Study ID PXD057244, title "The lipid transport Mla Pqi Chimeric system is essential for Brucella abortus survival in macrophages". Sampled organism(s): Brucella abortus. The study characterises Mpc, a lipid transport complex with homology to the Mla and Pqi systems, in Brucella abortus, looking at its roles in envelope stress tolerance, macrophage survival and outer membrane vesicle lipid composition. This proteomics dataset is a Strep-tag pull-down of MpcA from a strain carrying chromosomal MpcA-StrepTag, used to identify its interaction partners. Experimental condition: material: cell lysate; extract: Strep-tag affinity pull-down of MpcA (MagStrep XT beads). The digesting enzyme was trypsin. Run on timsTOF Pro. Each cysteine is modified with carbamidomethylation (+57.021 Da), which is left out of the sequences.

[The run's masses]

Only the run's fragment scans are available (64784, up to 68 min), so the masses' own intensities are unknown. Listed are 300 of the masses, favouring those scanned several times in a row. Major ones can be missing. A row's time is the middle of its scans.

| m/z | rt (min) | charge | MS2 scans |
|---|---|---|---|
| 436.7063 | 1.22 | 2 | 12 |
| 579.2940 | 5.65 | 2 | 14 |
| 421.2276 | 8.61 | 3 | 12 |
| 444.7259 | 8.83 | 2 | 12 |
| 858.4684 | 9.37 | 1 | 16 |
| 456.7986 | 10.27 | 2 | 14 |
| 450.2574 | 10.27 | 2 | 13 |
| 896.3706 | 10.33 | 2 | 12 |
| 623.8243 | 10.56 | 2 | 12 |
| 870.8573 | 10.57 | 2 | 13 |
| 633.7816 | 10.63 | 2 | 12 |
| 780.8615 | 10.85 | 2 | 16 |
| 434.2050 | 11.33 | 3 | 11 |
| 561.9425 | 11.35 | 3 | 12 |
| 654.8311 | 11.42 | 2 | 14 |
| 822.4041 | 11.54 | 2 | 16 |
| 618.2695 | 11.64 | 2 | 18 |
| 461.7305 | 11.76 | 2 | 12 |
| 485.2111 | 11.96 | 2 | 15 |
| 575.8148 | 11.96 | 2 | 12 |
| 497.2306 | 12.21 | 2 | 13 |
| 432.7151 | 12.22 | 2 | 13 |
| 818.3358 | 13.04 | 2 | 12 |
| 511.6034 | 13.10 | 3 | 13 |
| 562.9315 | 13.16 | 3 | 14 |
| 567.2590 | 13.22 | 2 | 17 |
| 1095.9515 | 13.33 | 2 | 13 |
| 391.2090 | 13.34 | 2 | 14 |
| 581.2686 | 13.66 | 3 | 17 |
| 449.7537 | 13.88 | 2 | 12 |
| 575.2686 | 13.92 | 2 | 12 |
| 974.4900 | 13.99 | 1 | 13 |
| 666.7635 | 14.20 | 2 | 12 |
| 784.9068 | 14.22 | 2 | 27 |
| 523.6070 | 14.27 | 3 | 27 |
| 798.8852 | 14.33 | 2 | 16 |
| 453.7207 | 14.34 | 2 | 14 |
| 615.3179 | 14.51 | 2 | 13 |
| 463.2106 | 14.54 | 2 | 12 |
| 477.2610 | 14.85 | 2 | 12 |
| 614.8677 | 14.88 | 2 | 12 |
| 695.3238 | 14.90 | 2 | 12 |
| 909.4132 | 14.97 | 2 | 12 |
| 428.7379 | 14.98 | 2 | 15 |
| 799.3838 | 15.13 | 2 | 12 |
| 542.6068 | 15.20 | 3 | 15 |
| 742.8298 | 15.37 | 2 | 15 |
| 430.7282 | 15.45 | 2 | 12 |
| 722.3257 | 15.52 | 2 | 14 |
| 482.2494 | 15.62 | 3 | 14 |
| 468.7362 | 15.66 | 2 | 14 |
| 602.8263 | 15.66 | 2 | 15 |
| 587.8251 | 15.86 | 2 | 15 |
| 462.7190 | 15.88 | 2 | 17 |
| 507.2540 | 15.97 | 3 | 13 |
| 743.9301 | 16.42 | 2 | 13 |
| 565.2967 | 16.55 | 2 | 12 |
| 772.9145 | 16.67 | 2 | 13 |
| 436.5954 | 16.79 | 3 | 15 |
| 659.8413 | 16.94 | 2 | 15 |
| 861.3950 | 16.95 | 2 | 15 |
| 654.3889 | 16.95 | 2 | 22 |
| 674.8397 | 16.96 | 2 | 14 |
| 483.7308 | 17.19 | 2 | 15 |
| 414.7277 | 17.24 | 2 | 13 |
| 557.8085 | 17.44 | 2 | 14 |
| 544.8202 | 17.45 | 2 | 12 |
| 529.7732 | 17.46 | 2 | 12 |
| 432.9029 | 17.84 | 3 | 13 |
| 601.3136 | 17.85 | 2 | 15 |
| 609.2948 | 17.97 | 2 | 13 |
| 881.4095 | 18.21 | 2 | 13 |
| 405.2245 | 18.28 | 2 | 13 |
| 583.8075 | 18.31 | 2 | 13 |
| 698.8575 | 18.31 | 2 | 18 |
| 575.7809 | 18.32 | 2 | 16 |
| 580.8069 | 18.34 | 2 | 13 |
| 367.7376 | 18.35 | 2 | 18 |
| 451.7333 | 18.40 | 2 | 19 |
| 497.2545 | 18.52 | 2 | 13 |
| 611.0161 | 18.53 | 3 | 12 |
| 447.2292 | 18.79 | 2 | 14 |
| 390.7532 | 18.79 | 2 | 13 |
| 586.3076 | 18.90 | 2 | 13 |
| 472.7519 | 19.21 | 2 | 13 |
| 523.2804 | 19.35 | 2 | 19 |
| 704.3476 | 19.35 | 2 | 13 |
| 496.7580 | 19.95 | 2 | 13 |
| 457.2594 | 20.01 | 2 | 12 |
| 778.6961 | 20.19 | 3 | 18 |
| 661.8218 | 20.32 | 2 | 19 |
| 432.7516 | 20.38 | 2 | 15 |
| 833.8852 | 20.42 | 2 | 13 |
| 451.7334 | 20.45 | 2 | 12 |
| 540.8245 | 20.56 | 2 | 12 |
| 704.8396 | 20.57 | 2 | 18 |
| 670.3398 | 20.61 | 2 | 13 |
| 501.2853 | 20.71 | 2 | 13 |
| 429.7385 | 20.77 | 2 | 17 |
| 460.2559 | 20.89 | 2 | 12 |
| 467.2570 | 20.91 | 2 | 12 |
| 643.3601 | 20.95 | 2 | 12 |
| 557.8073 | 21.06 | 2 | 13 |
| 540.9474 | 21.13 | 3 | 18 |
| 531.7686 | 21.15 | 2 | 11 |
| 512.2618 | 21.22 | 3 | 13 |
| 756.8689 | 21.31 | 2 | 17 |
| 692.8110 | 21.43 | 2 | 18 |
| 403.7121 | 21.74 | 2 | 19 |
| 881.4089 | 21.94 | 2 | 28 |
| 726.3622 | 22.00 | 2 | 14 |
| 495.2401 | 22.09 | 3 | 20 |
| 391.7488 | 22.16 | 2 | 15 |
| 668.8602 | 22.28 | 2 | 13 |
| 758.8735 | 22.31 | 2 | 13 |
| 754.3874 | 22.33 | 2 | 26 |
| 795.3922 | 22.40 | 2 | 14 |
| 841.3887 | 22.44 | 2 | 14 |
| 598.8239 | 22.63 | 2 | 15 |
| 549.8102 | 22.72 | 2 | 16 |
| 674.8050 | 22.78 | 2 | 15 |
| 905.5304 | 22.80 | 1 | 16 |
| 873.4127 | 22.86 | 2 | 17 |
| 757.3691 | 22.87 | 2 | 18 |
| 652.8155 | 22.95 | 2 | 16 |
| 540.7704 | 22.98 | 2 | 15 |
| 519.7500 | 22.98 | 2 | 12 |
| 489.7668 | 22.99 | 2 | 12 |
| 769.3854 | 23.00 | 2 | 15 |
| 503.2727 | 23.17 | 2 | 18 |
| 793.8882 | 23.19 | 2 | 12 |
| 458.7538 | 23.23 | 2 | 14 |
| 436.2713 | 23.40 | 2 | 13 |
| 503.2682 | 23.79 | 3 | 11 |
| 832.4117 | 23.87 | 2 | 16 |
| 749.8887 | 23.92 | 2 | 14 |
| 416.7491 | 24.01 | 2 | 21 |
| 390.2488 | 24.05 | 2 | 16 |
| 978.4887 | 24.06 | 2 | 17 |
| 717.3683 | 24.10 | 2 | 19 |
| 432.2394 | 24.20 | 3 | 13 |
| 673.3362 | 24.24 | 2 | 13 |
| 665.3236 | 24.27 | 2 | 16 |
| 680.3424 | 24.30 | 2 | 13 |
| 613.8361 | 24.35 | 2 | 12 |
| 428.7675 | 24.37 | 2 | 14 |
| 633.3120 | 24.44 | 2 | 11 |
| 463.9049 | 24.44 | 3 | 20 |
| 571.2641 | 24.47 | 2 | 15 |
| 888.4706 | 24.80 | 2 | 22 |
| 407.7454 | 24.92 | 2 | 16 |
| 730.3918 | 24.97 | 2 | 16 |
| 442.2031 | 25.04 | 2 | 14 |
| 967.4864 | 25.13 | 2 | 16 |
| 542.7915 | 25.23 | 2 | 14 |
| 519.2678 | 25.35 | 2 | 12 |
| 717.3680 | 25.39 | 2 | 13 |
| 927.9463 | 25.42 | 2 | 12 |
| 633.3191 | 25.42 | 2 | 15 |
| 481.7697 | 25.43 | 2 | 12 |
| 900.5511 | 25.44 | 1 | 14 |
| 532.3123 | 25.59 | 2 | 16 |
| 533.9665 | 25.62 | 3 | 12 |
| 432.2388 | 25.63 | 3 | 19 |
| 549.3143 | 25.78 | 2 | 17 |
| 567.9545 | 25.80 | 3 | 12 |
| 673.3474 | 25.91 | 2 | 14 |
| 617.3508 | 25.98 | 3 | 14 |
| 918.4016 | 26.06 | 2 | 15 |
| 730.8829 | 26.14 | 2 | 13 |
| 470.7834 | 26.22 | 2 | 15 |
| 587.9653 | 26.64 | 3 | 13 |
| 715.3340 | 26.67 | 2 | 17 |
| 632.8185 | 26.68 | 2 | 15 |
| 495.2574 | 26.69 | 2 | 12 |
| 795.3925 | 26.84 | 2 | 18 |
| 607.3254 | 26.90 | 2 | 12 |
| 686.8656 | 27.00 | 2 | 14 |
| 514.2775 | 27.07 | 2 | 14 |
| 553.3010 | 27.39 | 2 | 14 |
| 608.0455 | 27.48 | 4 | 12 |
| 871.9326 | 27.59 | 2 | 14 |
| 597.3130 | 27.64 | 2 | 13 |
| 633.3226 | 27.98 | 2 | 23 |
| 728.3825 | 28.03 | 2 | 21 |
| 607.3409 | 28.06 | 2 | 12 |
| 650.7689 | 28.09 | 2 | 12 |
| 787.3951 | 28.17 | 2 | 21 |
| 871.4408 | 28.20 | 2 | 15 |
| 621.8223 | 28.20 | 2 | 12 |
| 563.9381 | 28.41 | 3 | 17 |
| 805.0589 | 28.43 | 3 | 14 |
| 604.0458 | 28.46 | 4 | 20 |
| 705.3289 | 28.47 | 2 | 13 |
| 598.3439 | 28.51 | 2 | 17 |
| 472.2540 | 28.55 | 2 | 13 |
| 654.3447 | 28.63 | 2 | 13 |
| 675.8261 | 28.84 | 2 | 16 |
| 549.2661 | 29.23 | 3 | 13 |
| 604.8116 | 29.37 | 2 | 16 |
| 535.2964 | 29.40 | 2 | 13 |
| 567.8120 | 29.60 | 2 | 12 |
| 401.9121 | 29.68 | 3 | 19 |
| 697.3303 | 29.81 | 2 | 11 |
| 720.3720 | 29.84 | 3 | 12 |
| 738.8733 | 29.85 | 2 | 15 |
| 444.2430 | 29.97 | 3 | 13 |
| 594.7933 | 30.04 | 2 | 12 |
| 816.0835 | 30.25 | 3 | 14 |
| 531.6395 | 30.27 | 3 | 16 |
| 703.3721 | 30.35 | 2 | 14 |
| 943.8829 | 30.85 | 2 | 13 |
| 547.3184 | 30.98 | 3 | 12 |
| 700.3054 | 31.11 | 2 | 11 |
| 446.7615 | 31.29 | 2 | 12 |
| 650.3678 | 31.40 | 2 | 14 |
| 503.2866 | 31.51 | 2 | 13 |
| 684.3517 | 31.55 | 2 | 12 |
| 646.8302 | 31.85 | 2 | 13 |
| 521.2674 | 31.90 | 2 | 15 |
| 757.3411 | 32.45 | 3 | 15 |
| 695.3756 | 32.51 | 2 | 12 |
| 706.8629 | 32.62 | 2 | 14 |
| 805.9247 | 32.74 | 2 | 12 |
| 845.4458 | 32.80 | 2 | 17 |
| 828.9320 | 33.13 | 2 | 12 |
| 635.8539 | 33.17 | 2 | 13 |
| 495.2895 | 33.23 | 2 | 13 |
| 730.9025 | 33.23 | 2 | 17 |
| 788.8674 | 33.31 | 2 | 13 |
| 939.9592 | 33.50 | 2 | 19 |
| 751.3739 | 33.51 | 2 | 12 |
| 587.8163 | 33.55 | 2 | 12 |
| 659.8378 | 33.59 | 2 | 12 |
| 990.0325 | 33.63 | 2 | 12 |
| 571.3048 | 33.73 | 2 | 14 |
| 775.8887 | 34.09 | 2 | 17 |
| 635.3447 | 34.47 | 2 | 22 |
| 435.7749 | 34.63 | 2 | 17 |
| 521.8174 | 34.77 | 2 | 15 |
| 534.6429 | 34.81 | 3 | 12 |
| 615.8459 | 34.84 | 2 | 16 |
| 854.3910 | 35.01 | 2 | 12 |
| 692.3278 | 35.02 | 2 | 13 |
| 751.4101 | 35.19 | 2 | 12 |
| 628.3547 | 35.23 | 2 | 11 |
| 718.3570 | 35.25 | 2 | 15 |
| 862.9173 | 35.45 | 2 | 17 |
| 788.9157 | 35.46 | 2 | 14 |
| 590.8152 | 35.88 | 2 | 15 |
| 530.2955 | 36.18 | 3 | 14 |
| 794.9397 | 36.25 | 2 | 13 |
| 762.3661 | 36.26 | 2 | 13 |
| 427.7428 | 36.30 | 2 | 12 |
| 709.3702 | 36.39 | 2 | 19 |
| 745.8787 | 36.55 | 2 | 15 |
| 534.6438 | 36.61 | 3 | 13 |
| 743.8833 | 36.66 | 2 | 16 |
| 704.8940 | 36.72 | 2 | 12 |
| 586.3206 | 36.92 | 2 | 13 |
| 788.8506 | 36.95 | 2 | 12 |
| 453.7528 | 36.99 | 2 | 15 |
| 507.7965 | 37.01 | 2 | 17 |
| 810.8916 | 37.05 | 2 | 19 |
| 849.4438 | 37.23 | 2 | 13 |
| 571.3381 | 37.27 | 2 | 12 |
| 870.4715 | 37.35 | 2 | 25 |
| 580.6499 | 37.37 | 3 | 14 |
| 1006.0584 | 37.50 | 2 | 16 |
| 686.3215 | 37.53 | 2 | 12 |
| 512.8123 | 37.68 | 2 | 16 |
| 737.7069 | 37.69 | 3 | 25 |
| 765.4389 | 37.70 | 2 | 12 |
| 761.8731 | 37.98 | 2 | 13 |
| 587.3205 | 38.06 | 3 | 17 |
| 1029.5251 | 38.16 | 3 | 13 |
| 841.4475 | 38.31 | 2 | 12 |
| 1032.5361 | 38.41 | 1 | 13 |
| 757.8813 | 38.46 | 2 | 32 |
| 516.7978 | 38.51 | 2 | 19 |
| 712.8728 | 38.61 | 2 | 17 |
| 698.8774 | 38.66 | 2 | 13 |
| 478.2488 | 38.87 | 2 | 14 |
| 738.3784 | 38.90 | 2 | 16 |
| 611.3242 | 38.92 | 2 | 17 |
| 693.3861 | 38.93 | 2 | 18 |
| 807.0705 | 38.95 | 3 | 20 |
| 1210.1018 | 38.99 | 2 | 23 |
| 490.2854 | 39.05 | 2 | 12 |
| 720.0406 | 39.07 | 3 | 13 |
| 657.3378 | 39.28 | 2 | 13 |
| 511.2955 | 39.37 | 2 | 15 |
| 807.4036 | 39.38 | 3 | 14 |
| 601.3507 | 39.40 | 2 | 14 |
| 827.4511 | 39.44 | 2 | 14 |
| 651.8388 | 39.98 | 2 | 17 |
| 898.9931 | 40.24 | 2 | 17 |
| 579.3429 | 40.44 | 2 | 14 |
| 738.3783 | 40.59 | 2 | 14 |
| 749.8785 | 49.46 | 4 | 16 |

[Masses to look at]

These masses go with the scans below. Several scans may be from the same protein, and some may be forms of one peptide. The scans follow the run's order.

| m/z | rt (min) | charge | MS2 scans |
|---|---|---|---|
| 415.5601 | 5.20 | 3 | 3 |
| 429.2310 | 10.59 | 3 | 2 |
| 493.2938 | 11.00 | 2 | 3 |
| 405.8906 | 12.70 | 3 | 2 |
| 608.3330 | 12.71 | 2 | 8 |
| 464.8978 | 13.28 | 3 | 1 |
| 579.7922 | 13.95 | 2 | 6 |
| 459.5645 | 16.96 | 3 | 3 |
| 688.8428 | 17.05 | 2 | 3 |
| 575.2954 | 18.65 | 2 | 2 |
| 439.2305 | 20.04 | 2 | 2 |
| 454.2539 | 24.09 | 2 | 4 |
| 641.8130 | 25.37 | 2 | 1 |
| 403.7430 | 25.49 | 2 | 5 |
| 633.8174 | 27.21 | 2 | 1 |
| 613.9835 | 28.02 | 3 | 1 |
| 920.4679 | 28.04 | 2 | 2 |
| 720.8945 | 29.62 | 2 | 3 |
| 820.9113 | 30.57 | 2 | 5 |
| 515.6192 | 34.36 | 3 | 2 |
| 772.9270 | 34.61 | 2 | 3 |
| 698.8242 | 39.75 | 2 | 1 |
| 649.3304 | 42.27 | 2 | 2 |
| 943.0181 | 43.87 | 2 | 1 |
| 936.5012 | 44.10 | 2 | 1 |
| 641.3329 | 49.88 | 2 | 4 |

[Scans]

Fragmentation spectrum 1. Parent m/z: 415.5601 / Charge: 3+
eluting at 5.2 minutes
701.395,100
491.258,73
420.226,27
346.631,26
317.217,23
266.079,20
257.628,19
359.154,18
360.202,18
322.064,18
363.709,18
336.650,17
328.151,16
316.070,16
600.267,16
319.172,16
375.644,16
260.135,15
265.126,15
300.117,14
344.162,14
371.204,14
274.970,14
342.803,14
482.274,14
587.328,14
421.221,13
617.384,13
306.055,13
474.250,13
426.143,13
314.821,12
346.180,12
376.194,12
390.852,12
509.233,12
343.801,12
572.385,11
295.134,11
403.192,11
Peak annotations:
319.172	y3
420.226	y4
491.258	y5
701.395	y7
359.154	b3
403.192	y4-NH3
Ranked matches: {"DKDGKPLATGSR": "probable, 90%"}

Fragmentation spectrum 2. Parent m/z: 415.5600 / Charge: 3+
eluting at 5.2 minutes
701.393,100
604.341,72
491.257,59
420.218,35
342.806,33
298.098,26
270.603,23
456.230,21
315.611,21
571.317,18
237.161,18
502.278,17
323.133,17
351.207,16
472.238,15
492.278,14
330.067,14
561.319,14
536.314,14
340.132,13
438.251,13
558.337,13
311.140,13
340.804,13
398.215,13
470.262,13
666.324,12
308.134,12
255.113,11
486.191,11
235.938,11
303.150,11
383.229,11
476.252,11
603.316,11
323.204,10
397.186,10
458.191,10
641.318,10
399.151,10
Same precursor as scan 1 and at about the same time. The peaks in common include that scan's y4, y5 and y7.
Peak annotations:
420.218	y4
491.257	y5
604.341	y6
701.393	y7
351.207	y7^2
641.318	b6
399.151	b4-NH3
383.229	int PLAT
Ranked matches: {"DKDGKPLATGSR": "probable, 90%"}

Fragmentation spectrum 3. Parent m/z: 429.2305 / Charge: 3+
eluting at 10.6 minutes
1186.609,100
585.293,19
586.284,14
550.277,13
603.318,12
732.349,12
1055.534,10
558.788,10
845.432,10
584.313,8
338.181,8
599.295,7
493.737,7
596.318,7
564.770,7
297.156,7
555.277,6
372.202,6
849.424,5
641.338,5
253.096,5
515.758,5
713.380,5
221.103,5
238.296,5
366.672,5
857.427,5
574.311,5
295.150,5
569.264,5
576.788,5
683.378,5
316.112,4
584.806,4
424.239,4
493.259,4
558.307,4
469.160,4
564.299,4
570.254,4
Peak annotations:
338.181	y2
732.349	y5
366.672	y5^2
845.432	y6
1186.609	y9
683.378	b6
586.284	y4-NH3
584.806	y9-H2O^2
585.293	y9-NH3^2
Ranked matches: {"VANRLEQHYR": "secure, 98%"}

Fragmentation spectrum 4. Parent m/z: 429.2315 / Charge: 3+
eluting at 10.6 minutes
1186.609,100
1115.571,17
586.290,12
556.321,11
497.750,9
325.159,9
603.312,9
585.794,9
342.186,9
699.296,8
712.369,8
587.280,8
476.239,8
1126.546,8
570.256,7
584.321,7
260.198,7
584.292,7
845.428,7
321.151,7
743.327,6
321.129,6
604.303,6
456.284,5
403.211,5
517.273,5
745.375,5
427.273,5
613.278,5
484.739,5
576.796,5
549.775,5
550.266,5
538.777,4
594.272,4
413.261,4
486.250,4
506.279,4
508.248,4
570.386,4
Peak annotations:
603.312	y4
845.428	y6
1115.571	y8
1186.609	y9
321.151	y2-NH3
549.775	y8-NH3^2
342.186	int ANR
508.248	int LEQH
Ranked matches: {"VANRLEQHYR": "probable, 90%"}

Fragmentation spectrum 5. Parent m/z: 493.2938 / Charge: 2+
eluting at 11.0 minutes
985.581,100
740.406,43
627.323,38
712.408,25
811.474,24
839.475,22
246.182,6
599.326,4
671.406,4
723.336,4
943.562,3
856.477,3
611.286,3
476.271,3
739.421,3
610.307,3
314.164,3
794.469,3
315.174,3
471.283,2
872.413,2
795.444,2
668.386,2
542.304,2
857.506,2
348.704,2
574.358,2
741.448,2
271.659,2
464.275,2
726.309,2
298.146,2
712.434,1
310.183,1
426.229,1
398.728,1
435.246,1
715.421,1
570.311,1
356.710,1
Peak annotations:
246.182	y2
574.358	y6
671.406	y7
315.174	b3
627.323	b7
314.164	b7^2
740.406	b8
839.475	b9
599.326	a7
712.408	a8
811.474	a9
985.581	parent
Ranked matches: {"TGRPSAGIVK": "secure, 99%"}

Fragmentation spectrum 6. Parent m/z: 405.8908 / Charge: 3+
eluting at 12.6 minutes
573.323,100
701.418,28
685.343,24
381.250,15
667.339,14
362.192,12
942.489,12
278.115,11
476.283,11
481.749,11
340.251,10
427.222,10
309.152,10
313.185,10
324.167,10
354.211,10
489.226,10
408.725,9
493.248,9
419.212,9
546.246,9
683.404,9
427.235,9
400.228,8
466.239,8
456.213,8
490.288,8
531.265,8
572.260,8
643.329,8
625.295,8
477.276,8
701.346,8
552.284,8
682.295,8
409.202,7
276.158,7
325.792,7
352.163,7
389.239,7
Peak annotations:
276.158	y2
389.239	y3
573.323	y5
701.418	y6
408.725	y7^2
313.185	b4
643.329	b7
683.404	y6-H2O
942.489	y9-H2O
362.192	b8-NH3^2
Ranked matches: {"IAAGSDKPSLEK": "secure, 99%"}

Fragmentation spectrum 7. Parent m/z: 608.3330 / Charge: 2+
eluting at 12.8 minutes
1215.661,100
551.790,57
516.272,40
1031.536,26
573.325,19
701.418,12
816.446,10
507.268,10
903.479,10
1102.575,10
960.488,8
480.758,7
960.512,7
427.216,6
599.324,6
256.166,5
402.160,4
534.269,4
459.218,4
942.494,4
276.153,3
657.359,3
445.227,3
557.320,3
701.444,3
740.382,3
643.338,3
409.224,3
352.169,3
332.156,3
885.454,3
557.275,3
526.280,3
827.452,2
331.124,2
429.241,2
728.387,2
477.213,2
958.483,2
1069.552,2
The same neutral mass as scan 6, in a different charge state and at about the same time. Shared peaks include that scan's b7, y2, y5 and y6.
Peak annotations:
276.153	y2
573.325	y5
701.418	y6
816.446	y7
903.479	y8
480.758	y9^2
1031.536	y10
516.272	y10^2
1102.575	y11
551.790	y11^2
256.166	b3
643.338	b7
1069.552	b11
942.494	y9-H2O
507.268	y10-H2O^2
526.280	b11-H2O^2
599.324	parent-H2O^2
1215.661	parent
331.124	int AGSD
427.216	int PSLE
Ranked matches: {"IAAGSDKPSLEK": "secure, 99%"}

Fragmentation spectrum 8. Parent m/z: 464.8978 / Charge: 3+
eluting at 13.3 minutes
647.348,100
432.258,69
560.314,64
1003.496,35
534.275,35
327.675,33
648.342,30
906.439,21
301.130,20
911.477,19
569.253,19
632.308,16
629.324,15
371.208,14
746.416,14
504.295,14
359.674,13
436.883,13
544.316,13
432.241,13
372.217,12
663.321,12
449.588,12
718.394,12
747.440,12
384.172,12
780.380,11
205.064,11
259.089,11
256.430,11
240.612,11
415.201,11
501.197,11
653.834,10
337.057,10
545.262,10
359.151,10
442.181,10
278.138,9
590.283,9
Peak annotations:
432.258	y4
560.314	y6
647.348	y7
746.416	y8
906.439	y9
1003.496	y10
205.064	b2
Ranked matches: {"GM[Oxidation]GKPCVSGAGSLR": "secure, 99%"}

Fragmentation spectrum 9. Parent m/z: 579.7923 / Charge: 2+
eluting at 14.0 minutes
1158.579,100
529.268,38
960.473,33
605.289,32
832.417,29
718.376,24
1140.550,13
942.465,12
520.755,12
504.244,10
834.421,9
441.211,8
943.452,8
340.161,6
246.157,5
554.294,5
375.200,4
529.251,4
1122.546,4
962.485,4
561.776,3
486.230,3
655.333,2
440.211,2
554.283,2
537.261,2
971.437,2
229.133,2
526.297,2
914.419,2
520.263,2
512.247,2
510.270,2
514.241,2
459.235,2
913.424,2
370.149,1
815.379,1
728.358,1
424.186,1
Peak annotations:
246.157	y2
375.200	y3
504.244	y4
605.289	y5
718.376	y6
832.417	y7
960.473	y8
529.268	y9^2
441.211	b4
554.294	b5
655.333	b6
913.424	b8
229.133	y2-NH3
486.230	y4-H2O
815.379	y7-NH3
942.465	y8-H2O
943.452	y8-NH3
520.263	y9-H2O^2
520.755	y9-NH3^2
424.186	b4-NH3
537.261	b5-NH3
526.297	a5
1158.579	parent
340.161	int PQN
Ranked matches: {"TPQNITEEAR": "secure, 99%"}

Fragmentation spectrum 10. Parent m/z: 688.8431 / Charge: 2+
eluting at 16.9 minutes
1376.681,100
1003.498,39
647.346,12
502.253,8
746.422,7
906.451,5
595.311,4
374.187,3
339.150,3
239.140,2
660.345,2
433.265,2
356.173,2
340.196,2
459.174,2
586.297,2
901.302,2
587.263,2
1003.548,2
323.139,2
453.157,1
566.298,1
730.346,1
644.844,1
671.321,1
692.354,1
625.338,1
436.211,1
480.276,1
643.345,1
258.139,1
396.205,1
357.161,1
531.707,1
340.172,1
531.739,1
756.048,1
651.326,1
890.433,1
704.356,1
Against scan 8, the neutral mass is about 16.00 Da lighter. Recurring here: that scan's y7, y8, y9 and y10.
Peak annotations:
647.346	y7
746.422	y8
906.451	y9
1003.498	y10
502.253	y10^2
566.298	y11^2
374.187	b4
730.346	b7
586.297	y12-NH3^2
651.326	y13-H2O^2
356.173	b4-H2O
357.161	b4-NH3
1376.681	parent
Ranked matches: {"GMGKPCVSGAGSLR": "probable, 90%"}

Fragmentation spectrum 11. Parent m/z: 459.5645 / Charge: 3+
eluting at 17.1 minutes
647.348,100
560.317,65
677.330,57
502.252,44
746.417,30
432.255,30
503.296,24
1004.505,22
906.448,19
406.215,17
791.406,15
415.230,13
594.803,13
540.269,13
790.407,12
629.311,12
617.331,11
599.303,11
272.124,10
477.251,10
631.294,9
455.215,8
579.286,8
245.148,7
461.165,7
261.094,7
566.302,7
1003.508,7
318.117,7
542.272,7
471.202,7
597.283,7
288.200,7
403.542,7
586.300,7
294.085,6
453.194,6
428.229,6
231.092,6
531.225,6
Same neutral mass as scan 10, in a different charge state and at about the same time. Shared peaks include scan 10's y7, y8, y9, y10, y10^2 and y11^2.
Peak annotations:
288.200	y2
432.255	y4
503.296	y5
560.317	y6
647.348	y7
746.417	y8
906.448	y9
1003.508	y10
502.252	y10^2
566.302	y11^2
594.803	y12^2
415.230	y4-NH3
586.300	y12-NH3^2
Ranked matches: {"GMGKPCVSGAGSLR": "secure, 99%"}

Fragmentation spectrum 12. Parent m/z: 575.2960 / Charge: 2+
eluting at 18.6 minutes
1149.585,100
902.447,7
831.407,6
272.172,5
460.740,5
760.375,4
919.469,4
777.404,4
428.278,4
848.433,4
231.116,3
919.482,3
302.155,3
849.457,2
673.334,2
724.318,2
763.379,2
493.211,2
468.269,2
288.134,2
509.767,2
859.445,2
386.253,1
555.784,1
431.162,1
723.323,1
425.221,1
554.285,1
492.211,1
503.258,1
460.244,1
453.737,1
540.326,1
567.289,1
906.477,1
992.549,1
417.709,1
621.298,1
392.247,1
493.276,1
Peak annotations:
272.172	y2
428.278	y3
777.404	y6
848.433	y7
919.469	y8
460.244	y8^2
509.767	y9^2
231.116	b2
302.155	b3
673.334	y5-NH3
760.375	y6-NH3
831.407	y7-NH3
902.447	y8-NH3
1149.585	parent
Ranked matches: {"MVAASFDRPR": "secure, 99%"}

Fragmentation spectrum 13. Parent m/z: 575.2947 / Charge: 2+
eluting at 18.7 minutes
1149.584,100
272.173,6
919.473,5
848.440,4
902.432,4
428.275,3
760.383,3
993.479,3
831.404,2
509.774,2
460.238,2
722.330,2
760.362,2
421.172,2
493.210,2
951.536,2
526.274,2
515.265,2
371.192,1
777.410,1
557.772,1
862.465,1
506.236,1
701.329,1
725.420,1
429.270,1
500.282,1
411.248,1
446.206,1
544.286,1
Same precursor as scan 12 and at about the same time. The peaks in common include that scan's y2, y3, y6, y7, y8, y8^2 and y9^2.
Peak annotations:
272.173	y2
428.275	y3
777.410	y6
848.440	y7
919.473	y8
460.238	y8^2
509.774	y9^2
722.330	b7
411.248	y3-NH3
526.274	y4-NH3
760.383	y6-NH3
831.404	y7-NH3
902.432	y8-NH3
1149.584	parent
421.172	int ASFD
506.236	int SFDR
Ranked matches: {"MVAASFDRPR": "secure, 99%"}

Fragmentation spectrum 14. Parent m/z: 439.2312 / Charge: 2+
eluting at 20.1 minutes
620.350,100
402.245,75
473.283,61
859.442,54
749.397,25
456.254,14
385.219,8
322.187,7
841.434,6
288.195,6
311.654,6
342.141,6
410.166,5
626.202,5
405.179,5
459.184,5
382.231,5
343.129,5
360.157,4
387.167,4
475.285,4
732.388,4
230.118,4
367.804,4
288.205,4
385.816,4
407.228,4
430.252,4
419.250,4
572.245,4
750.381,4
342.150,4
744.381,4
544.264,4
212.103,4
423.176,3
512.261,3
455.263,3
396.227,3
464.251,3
Peak annotations:
288.205	y2
402.245	y3
473.283	y4
620.350	y5
749.397	y6
405.179	b3
385.219	y3-NH3
456.254	y4-NH3
387.167	b3-H2O
459.184	b4-NH3
572.245	b5-H2O
230.118	a2
Ranked matches: {"QEFANLR": "secure, 99%"}

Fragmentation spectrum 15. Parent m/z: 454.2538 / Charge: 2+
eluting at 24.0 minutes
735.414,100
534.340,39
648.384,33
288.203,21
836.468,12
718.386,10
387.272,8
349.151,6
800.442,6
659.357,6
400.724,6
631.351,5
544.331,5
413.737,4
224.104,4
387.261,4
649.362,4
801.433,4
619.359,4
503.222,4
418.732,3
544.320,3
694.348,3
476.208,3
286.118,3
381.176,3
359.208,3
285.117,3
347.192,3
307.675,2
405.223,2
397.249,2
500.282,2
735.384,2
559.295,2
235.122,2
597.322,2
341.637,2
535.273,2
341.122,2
Peak annotations:
288.203	y2
387.272	y3
534.340	y4
648.384	y5
735.414	y6
836.468	y7
418.732	y7^2
631.351	y5-NH3
718.386	y6-NH3
359.208	y6-H2O^2
503.222	b5-H2O
349.151	int SNF
Ranked matches: {"ATSNFVLR": "secure, 99%"}

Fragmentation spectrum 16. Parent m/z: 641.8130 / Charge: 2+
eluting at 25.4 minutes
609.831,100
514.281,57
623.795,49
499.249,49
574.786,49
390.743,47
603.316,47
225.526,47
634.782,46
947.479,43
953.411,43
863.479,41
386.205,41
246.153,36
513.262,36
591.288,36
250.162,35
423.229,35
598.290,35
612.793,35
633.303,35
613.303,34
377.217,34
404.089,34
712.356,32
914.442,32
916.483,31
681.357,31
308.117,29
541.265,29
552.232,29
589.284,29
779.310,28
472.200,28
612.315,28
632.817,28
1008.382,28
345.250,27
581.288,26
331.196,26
Peak annotations:
423.229	y3
863.479	y8
591.288	y5-NH3
632.817	parent-H2O^2
633.303	parent-NH3^2
Ranked matches: {"NGTM[Oxidation]LAAGQTFR": "uncertain, 60%"}

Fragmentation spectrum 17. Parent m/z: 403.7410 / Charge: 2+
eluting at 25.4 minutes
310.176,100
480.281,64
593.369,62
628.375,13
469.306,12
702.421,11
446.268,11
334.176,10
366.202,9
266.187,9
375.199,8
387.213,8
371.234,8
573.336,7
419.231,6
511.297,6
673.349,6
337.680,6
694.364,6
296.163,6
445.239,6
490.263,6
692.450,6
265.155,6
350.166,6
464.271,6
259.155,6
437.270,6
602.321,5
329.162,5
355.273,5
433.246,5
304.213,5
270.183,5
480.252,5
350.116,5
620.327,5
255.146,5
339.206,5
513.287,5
Peak annotations:
310.176	y2
480.281	y4
593.369	y5
270.183	int VIG
334.176	int GLY
Ranked matches: {"NVIGLYK": "probable, 90%"}

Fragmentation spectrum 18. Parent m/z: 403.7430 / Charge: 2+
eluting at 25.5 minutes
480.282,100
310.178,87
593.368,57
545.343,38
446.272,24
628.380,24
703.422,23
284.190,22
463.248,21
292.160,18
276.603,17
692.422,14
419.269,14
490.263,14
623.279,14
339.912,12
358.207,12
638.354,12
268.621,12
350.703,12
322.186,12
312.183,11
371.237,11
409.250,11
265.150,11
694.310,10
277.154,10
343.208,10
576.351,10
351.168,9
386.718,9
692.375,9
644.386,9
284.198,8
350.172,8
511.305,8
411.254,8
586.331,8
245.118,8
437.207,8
The same precursor as scan 17 and at about the same time. Shared peaks include scan 17's y2, y4 and y5.
Peak annotations:
310.178	y2
480.282	y4
593.368	y5
692.422	y6
463.248	y4-NH3
284.198	int IGL
Ranked matches: {"NVIGLYK": "probable, 95%"}

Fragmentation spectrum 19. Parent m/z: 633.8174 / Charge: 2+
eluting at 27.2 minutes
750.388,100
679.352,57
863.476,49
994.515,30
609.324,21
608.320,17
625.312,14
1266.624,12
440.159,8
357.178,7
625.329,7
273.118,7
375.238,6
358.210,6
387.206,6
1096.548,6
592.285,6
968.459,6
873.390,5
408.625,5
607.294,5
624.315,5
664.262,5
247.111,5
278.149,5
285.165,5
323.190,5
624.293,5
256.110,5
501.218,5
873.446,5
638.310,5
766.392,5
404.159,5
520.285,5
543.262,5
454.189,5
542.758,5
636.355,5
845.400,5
Peak annotations:
608.320	y5
679.352	y6
750.388	y7
863.476	y8
994.515	y9
273.118	b3
404.159	b4
1266.624	parent
387.206	int MLAA
Ranked matches: {"NGTMLAAGQTFR": "probable, 90%"}

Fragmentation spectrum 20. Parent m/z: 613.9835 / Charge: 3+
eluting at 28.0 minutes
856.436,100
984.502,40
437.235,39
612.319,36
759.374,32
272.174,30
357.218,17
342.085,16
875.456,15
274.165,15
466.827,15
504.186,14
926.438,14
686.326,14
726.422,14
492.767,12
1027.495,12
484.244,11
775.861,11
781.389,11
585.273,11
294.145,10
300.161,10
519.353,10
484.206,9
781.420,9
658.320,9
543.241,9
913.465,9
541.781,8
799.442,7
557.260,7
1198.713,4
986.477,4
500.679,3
Peak annotations:
272.174	y2
612.319	y5
759.374	y6
686.326	b6
856.436	b8
984.502	b9
781.420	b7-H2O
484.244	b9-NH3^2
Ranked matches: {"AKVEEELGQPFPQDPR": "probable, 90%"}

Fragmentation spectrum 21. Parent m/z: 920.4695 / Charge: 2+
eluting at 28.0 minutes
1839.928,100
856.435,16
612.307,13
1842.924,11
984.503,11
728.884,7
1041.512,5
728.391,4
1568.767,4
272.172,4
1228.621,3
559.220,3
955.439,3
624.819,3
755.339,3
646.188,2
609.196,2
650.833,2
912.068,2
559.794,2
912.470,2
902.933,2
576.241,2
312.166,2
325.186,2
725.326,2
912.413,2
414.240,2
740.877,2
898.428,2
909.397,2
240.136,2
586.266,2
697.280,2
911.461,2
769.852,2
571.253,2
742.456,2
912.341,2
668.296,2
Same neutral mass as scan 20, in a different charge state and at about the same time. Shared peaks include scan 20's b8, b9, y2 and y5.
Peak annotations:
272.172	y2
612.307	y5
1041.512	y9
856.435	b8
984.503	b9
1228.621	b11
1568.767	b14
911.461	parent-H2O^2
1839.928	parent
Ranked matches: {"AKVEEELGQPFPQDPR": "probable, 90%"}

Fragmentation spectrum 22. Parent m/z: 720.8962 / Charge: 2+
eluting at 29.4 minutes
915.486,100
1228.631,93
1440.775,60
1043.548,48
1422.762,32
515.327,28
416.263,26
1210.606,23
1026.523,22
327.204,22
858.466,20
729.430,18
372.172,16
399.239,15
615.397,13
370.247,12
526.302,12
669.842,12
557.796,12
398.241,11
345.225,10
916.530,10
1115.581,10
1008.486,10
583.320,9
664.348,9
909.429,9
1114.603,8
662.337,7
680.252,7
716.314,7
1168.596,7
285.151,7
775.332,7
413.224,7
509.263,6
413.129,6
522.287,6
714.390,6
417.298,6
Peak annotations:
345.225	y3
416.263	y4
515.327	y5
729.430	y7
858.466	y8
915.486	y9
1043.548	y10
522.287	y10^2
1114.603	y11
557.796	y11^2
1228.631	y12
664.348	y13^2
327.204	b3
398.241	b4
526.302	b5
583.320	b6
399.239	y4-NH3
1026.523	y10-NH3
1210.606	y12-H2O
509.263	b5-NH3
909.429	b9-NH3
1008.486	b10-NH3
370.247	a4
1440.775	parent
Ranked matches: {"LVNAQGEDVVAGIR": "secure, 99%"}

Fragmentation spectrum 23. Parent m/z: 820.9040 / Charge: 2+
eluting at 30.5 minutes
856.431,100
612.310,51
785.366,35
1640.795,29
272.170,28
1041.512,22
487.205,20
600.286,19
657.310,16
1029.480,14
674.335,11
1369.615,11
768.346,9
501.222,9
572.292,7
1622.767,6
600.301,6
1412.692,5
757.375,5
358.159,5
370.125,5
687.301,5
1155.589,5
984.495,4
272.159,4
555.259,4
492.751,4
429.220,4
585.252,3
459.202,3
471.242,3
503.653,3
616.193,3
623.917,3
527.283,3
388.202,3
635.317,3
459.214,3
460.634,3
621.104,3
Against scan 21, this peptide measures about 199.13 Da lighter. The peaks in common include scan 21's y2, y5 and y9. Moved by the same mass: that scan's b8 to 657.310 (b6 here), b9 to 785.366 (b7 here), b11 to 1029.480 (b9 here), b14 to 1369.615 (b12 here).
Peak annotations:
272.170	y2
612.310	y5
856.431	y7
984.495	y8
492.751	y8^2
1041.512	y9
1412.692	y12
358.159	b3
487.205	b4
600.286	b5
657.310	b6
785.366	b7
1029.480	b9
1369.615	b12
768.346	b7-NH3
572.292	a5
757.375	a7
1640.795	parent
501.222	int EEEL
Ranked matches: {"VEEELGQPFPQDPR": "secure, 99%"}

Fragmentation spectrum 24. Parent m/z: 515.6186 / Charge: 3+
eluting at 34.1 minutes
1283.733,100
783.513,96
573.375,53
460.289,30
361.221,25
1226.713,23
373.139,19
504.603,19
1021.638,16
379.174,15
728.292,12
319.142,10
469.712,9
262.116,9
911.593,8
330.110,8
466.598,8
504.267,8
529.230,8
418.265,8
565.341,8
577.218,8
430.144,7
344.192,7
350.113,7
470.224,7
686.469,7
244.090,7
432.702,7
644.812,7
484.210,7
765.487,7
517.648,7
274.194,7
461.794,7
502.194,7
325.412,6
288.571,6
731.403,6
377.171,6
Peak annotations:
361.221	y3
460.289	y4
573.375	y5
686.469	y6
783.513	y7
911.593	y8
1226.713	y11
1283.733	y12
262.116	b2
319.142	b3
344.192	y3-NH3
373.139	int GDAE
Ranked matches: {"NFGDAEKPLLVSVR": "secure, 99%"}

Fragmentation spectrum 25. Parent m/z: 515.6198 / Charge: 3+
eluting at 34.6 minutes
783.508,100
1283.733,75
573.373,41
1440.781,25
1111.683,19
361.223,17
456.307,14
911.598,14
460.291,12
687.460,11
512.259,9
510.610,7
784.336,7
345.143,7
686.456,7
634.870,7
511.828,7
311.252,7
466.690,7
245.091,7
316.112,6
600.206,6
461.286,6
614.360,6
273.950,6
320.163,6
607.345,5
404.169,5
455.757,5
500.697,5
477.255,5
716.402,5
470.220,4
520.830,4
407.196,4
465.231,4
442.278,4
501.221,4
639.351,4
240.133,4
Same precursor as scan 24. The peaks in common include that scan's y3, y4, y5, y6, y7, y8 and y12.
Peak annotations:
361.223	y3
460.291	y4
573.373	y5
686.456	y6
783.508	y7
911.598	y8
456.307	y8^2
520.830	y9^2
1111.683	y10
1283.733	y12
442.278	y4-H2O
511.828	y9-H2O^2
245.091	b2-NH3
316.112	int DAE
Ranked matches: {"NFGDAEKPLLVSVR": "secure, 99%"}

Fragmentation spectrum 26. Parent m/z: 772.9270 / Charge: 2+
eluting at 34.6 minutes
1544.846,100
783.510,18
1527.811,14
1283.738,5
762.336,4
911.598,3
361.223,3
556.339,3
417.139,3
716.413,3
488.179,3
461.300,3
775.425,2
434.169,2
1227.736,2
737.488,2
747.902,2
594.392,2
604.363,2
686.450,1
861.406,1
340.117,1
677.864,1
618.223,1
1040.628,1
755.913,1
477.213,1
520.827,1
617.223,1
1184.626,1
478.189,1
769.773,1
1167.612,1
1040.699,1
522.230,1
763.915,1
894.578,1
Same neutral mass as scan 25, at another charge and at about the same time. The peaks in common include that scan's y3, y6, y7, y8, y9^2 and y12.
Peak annotations:
361.223	y3
686.450	y6
783.510	y7
911.598	y8
1040.628	y9
520.827	y9^2
556.339	y10^2
1283.738	y12
434.169	b4
762.336	b7
1184.626	b11
894.578	y8-NH3
417.139	b4-NH3
488.179	b5-NH3
617.223	b6-NH3
1167.612	b11-NH3
763.915	parent-H2O^2
1544.846	parent
Ranked matches: {"NFGDAEKPLLVSVR": "secure, 99%"}

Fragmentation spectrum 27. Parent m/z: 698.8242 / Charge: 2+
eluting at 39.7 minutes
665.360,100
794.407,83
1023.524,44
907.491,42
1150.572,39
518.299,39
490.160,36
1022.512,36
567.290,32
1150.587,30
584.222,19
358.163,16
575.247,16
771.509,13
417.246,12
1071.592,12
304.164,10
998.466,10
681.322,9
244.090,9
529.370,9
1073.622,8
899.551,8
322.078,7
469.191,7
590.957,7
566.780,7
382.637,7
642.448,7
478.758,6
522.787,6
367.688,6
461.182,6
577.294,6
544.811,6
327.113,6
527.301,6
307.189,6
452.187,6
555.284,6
Peak annotations:
304.164	y2
417.246	y3
518.299	y4
665.360	y5
794.407	y6
907.491	y7
1022.512	y8
1150.572	y9
490.160	b4
566.780	y9-H2O^2
358.163	int DLE
1023.524	y8 M+1
Ranked matches: {"DMQDLEFTIER": "secure, 99%"}

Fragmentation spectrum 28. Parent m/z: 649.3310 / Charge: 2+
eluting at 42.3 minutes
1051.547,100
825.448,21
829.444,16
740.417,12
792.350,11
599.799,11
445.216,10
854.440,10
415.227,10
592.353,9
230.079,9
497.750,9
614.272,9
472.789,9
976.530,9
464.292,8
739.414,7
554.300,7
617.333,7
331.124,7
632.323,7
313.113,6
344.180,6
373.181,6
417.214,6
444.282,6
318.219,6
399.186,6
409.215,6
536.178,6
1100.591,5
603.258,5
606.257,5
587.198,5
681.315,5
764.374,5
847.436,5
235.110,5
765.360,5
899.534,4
Peak annotations:
825.448	y7
1051.547	y9
599.799	y10^2
617.333	parent-CH4SO^2
Ranked matches: {"VM[Oxidation]PEAFAEFLK": "probable, 90%"}

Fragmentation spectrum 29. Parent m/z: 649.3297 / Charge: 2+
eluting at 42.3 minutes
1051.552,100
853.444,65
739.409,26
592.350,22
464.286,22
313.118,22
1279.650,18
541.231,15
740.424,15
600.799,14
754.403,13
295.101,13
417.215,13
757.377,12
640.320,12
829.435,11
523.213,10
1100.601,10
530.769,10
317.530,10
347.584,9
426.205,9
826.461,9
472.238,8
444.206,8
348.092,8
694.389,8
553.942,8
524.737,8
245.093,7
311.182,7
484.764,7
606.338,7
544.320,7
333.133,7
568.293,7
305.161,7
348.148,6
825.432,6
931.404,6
Peak annotations:
754.403	y6
1051.552	y9
640.320	parent-H2O^2
Ranked matches: {"VM[Oxidation]PEAFAEFLK": "uncertain, 60%", "GGTDLNFGAFGLK with an M+1 precursor": "outside chance, 20%"}
The fragments do not clearly separate these candidates.

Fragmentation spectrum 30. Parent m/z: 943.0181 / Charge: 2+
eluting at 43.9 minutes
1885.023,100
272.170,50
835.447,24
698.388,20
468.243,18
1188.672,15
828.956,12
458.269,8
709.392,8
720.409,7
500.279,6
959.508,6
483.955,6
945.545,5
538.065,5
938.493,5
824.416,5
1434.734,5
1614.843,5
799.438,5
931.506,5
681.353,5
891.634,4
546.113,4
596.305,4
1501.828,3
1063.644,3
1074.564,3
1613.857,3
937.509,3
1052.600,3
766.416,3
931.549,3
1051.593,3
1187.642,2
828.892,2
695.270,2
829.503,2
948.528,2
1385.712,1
Peak annotations:
272.170	y2
500.279	y4
698.388	y6
835.447	y7
948.528	y8
709.392	y12^2
828.956	y15^2
468.243	b5
824.416	b8
937.509	b9
1187.642	b11
1613.857	b15
681.353	y6-NH3
931.506	y8-NH3
1885.023	parent
596.305	int PAALDQ
Ranked matches: {"IDPAALDQLLHPTIDPR": "secure, 99%"}

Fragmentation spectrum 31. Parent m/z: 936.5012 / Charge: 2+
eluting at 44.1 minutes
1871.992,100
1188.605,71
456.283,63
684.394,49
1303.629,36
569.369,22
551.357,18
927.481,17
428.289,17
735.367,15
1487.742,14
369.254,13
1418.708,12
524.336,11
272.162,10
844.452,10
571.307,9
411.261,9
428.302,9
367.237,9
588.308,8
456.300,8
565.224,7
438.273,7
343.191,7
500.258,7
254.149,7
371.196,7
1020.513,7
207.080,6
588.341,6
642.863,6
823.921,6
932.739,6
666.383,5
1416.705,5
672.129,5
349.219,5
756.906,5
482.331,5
Peak annotations:
588.308	y5
735.367	y6
1020.513	y9
1188.605	y11
1303.629	y12
1416.705	y13
1487.742	y14
844.452	y16^2
272.162	b3
456.283	b5
569.369	b6
684.394	b7
254.149	b3-H2O
367.237	b4-H2O
438.273	b5-H2O
551.357	b6-H2O
666.383	b7-H2O
428.289	a5
927.481	parent-H2O^2
1871.992	parent
Ranked matches: {"LASIAIDPAGDIFGQEVR": "secure, 99%"}

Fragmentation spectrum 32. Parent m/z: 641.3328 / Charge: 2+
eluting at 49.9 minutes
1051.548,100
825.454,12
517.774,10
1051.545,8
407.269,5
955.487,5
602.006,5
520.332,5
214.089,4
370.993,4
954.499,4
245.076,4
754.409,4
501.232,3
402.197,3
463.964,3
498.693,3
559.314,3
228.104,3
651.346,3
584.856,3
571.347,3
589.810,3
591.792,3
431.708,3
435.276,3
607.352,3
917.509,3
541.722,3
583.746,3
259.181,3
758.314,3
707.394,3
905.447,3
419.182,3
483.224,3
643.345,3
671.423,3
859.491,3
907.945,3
Against scan 28, the neutral mass is about 16.00 Da lighter. The peaks in common include that scan's y7 and y9. Shifted by that mass, divided by the ion's charge: scan 28's y10^2 to 591.792.
Peak annotations:
407.269	y3
607.352	y5
754.409	y6
825.454	y7
954.499	y8
1051.545	y9
591.792	y10^2
Ranked matches: {"VMPEAFAEFLK": "secure, 99%"}

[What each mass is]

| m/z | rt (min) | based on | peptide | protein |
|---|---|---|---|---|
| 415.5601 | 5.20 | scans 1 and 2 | DKDGKPLATGSR | Lipoprotein (Q57B81) |
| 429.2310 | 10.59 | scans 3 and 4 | VANRLEQHYR | ppdK |
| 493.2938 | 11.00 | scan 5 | TGRPSAGIVK | Lipoprotein (Q57B81) |
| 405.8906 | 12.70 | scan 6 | IAAGSDKPSLEK | ppdK |
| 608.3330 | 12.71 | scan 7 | IAAGSDKPSLEK | ppdK |
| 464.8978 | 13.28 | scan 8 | GM[Oxidation]GKPCVSGAGSLR | ppdK |
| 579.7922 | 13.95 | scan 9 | TPQNITEEAR | ppdK |
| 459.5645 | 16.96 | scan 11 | GMGKPCVSGAGSLR | ppdK |
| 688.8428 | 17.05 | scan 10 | GMGKPCVSGAGSLR | ppdK |
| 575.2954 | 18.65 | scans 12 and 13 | MVAASFDRPR | Lipoprotein (Q57B81) |
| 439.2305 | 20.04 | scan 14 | QEFANLR | Lipoprotein (Q57B81) |
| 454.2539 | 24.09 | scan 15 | ATSNFVLR | Lipoprotein (Q57B81) |
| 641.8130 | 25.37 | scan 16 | NGTM[Oxidation]LAAGQTFR (uncertain) | ppdK, if the peptide is right |
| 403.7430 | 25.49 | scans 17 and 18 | NVIGLYK | ppdK |
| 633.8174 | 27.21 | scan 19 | NGTMLAAGQTFR | ppdK |
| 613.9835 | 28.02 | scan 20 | AKVEEELGQPFPQDPR | ppdK |
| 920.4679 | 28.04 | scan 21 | AKVEEELGQPFPQDPR | ppdK |
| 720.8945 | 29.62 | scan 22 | LVNAQGEDVVAGIR | ppdK |
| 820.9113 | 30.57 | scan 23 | VEEELGQPFPQDPR | ppdK |
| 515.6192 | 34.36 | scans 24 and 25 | NFGDAEKPLLVSVR | ppdK |
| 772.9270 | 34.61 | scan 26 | NFGDAEKPLLVSVR | ppdK |
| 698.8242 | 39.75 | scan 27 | DMQDLEFTIER | ppdK |
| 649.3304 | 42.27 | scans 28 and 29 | VM[Oxidation]PEAFAEFLK | ppdK |
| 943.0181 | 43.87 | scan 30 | IDPAALDQLLHPTIDPR | ppdK |
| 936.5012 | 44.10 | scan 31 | LASIAIDPAGDIFGQEVR | Lipoprotein (Q57B81) |
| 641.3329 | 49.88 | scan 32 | VMPEAFAEFLK | ppdK |

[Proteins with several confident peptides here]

- Scans 1, 2, 5, 12, 13, 14, 15 and 31: 6 peptides of Lipoprotein (BruAb1_1786, Q57B81). These scans cover residues 58-75 and 119-165 of its 193 residues.
- Scans 3, 4, 6, 7, 8, 9, 10, 11, 17, 18, 19, 20, 21, 22, 23, 24, 25, 26, 27, 28, 30 and 32: 13 peptides of Pyruvate, phosphate dikinase (ppdK, Q57EM2). These scans cover residues 83-96, 182-204, 276-343, 383-399, 475-488 and 493-504 of its 887 residues. Scans 16 and 29 may belong here too.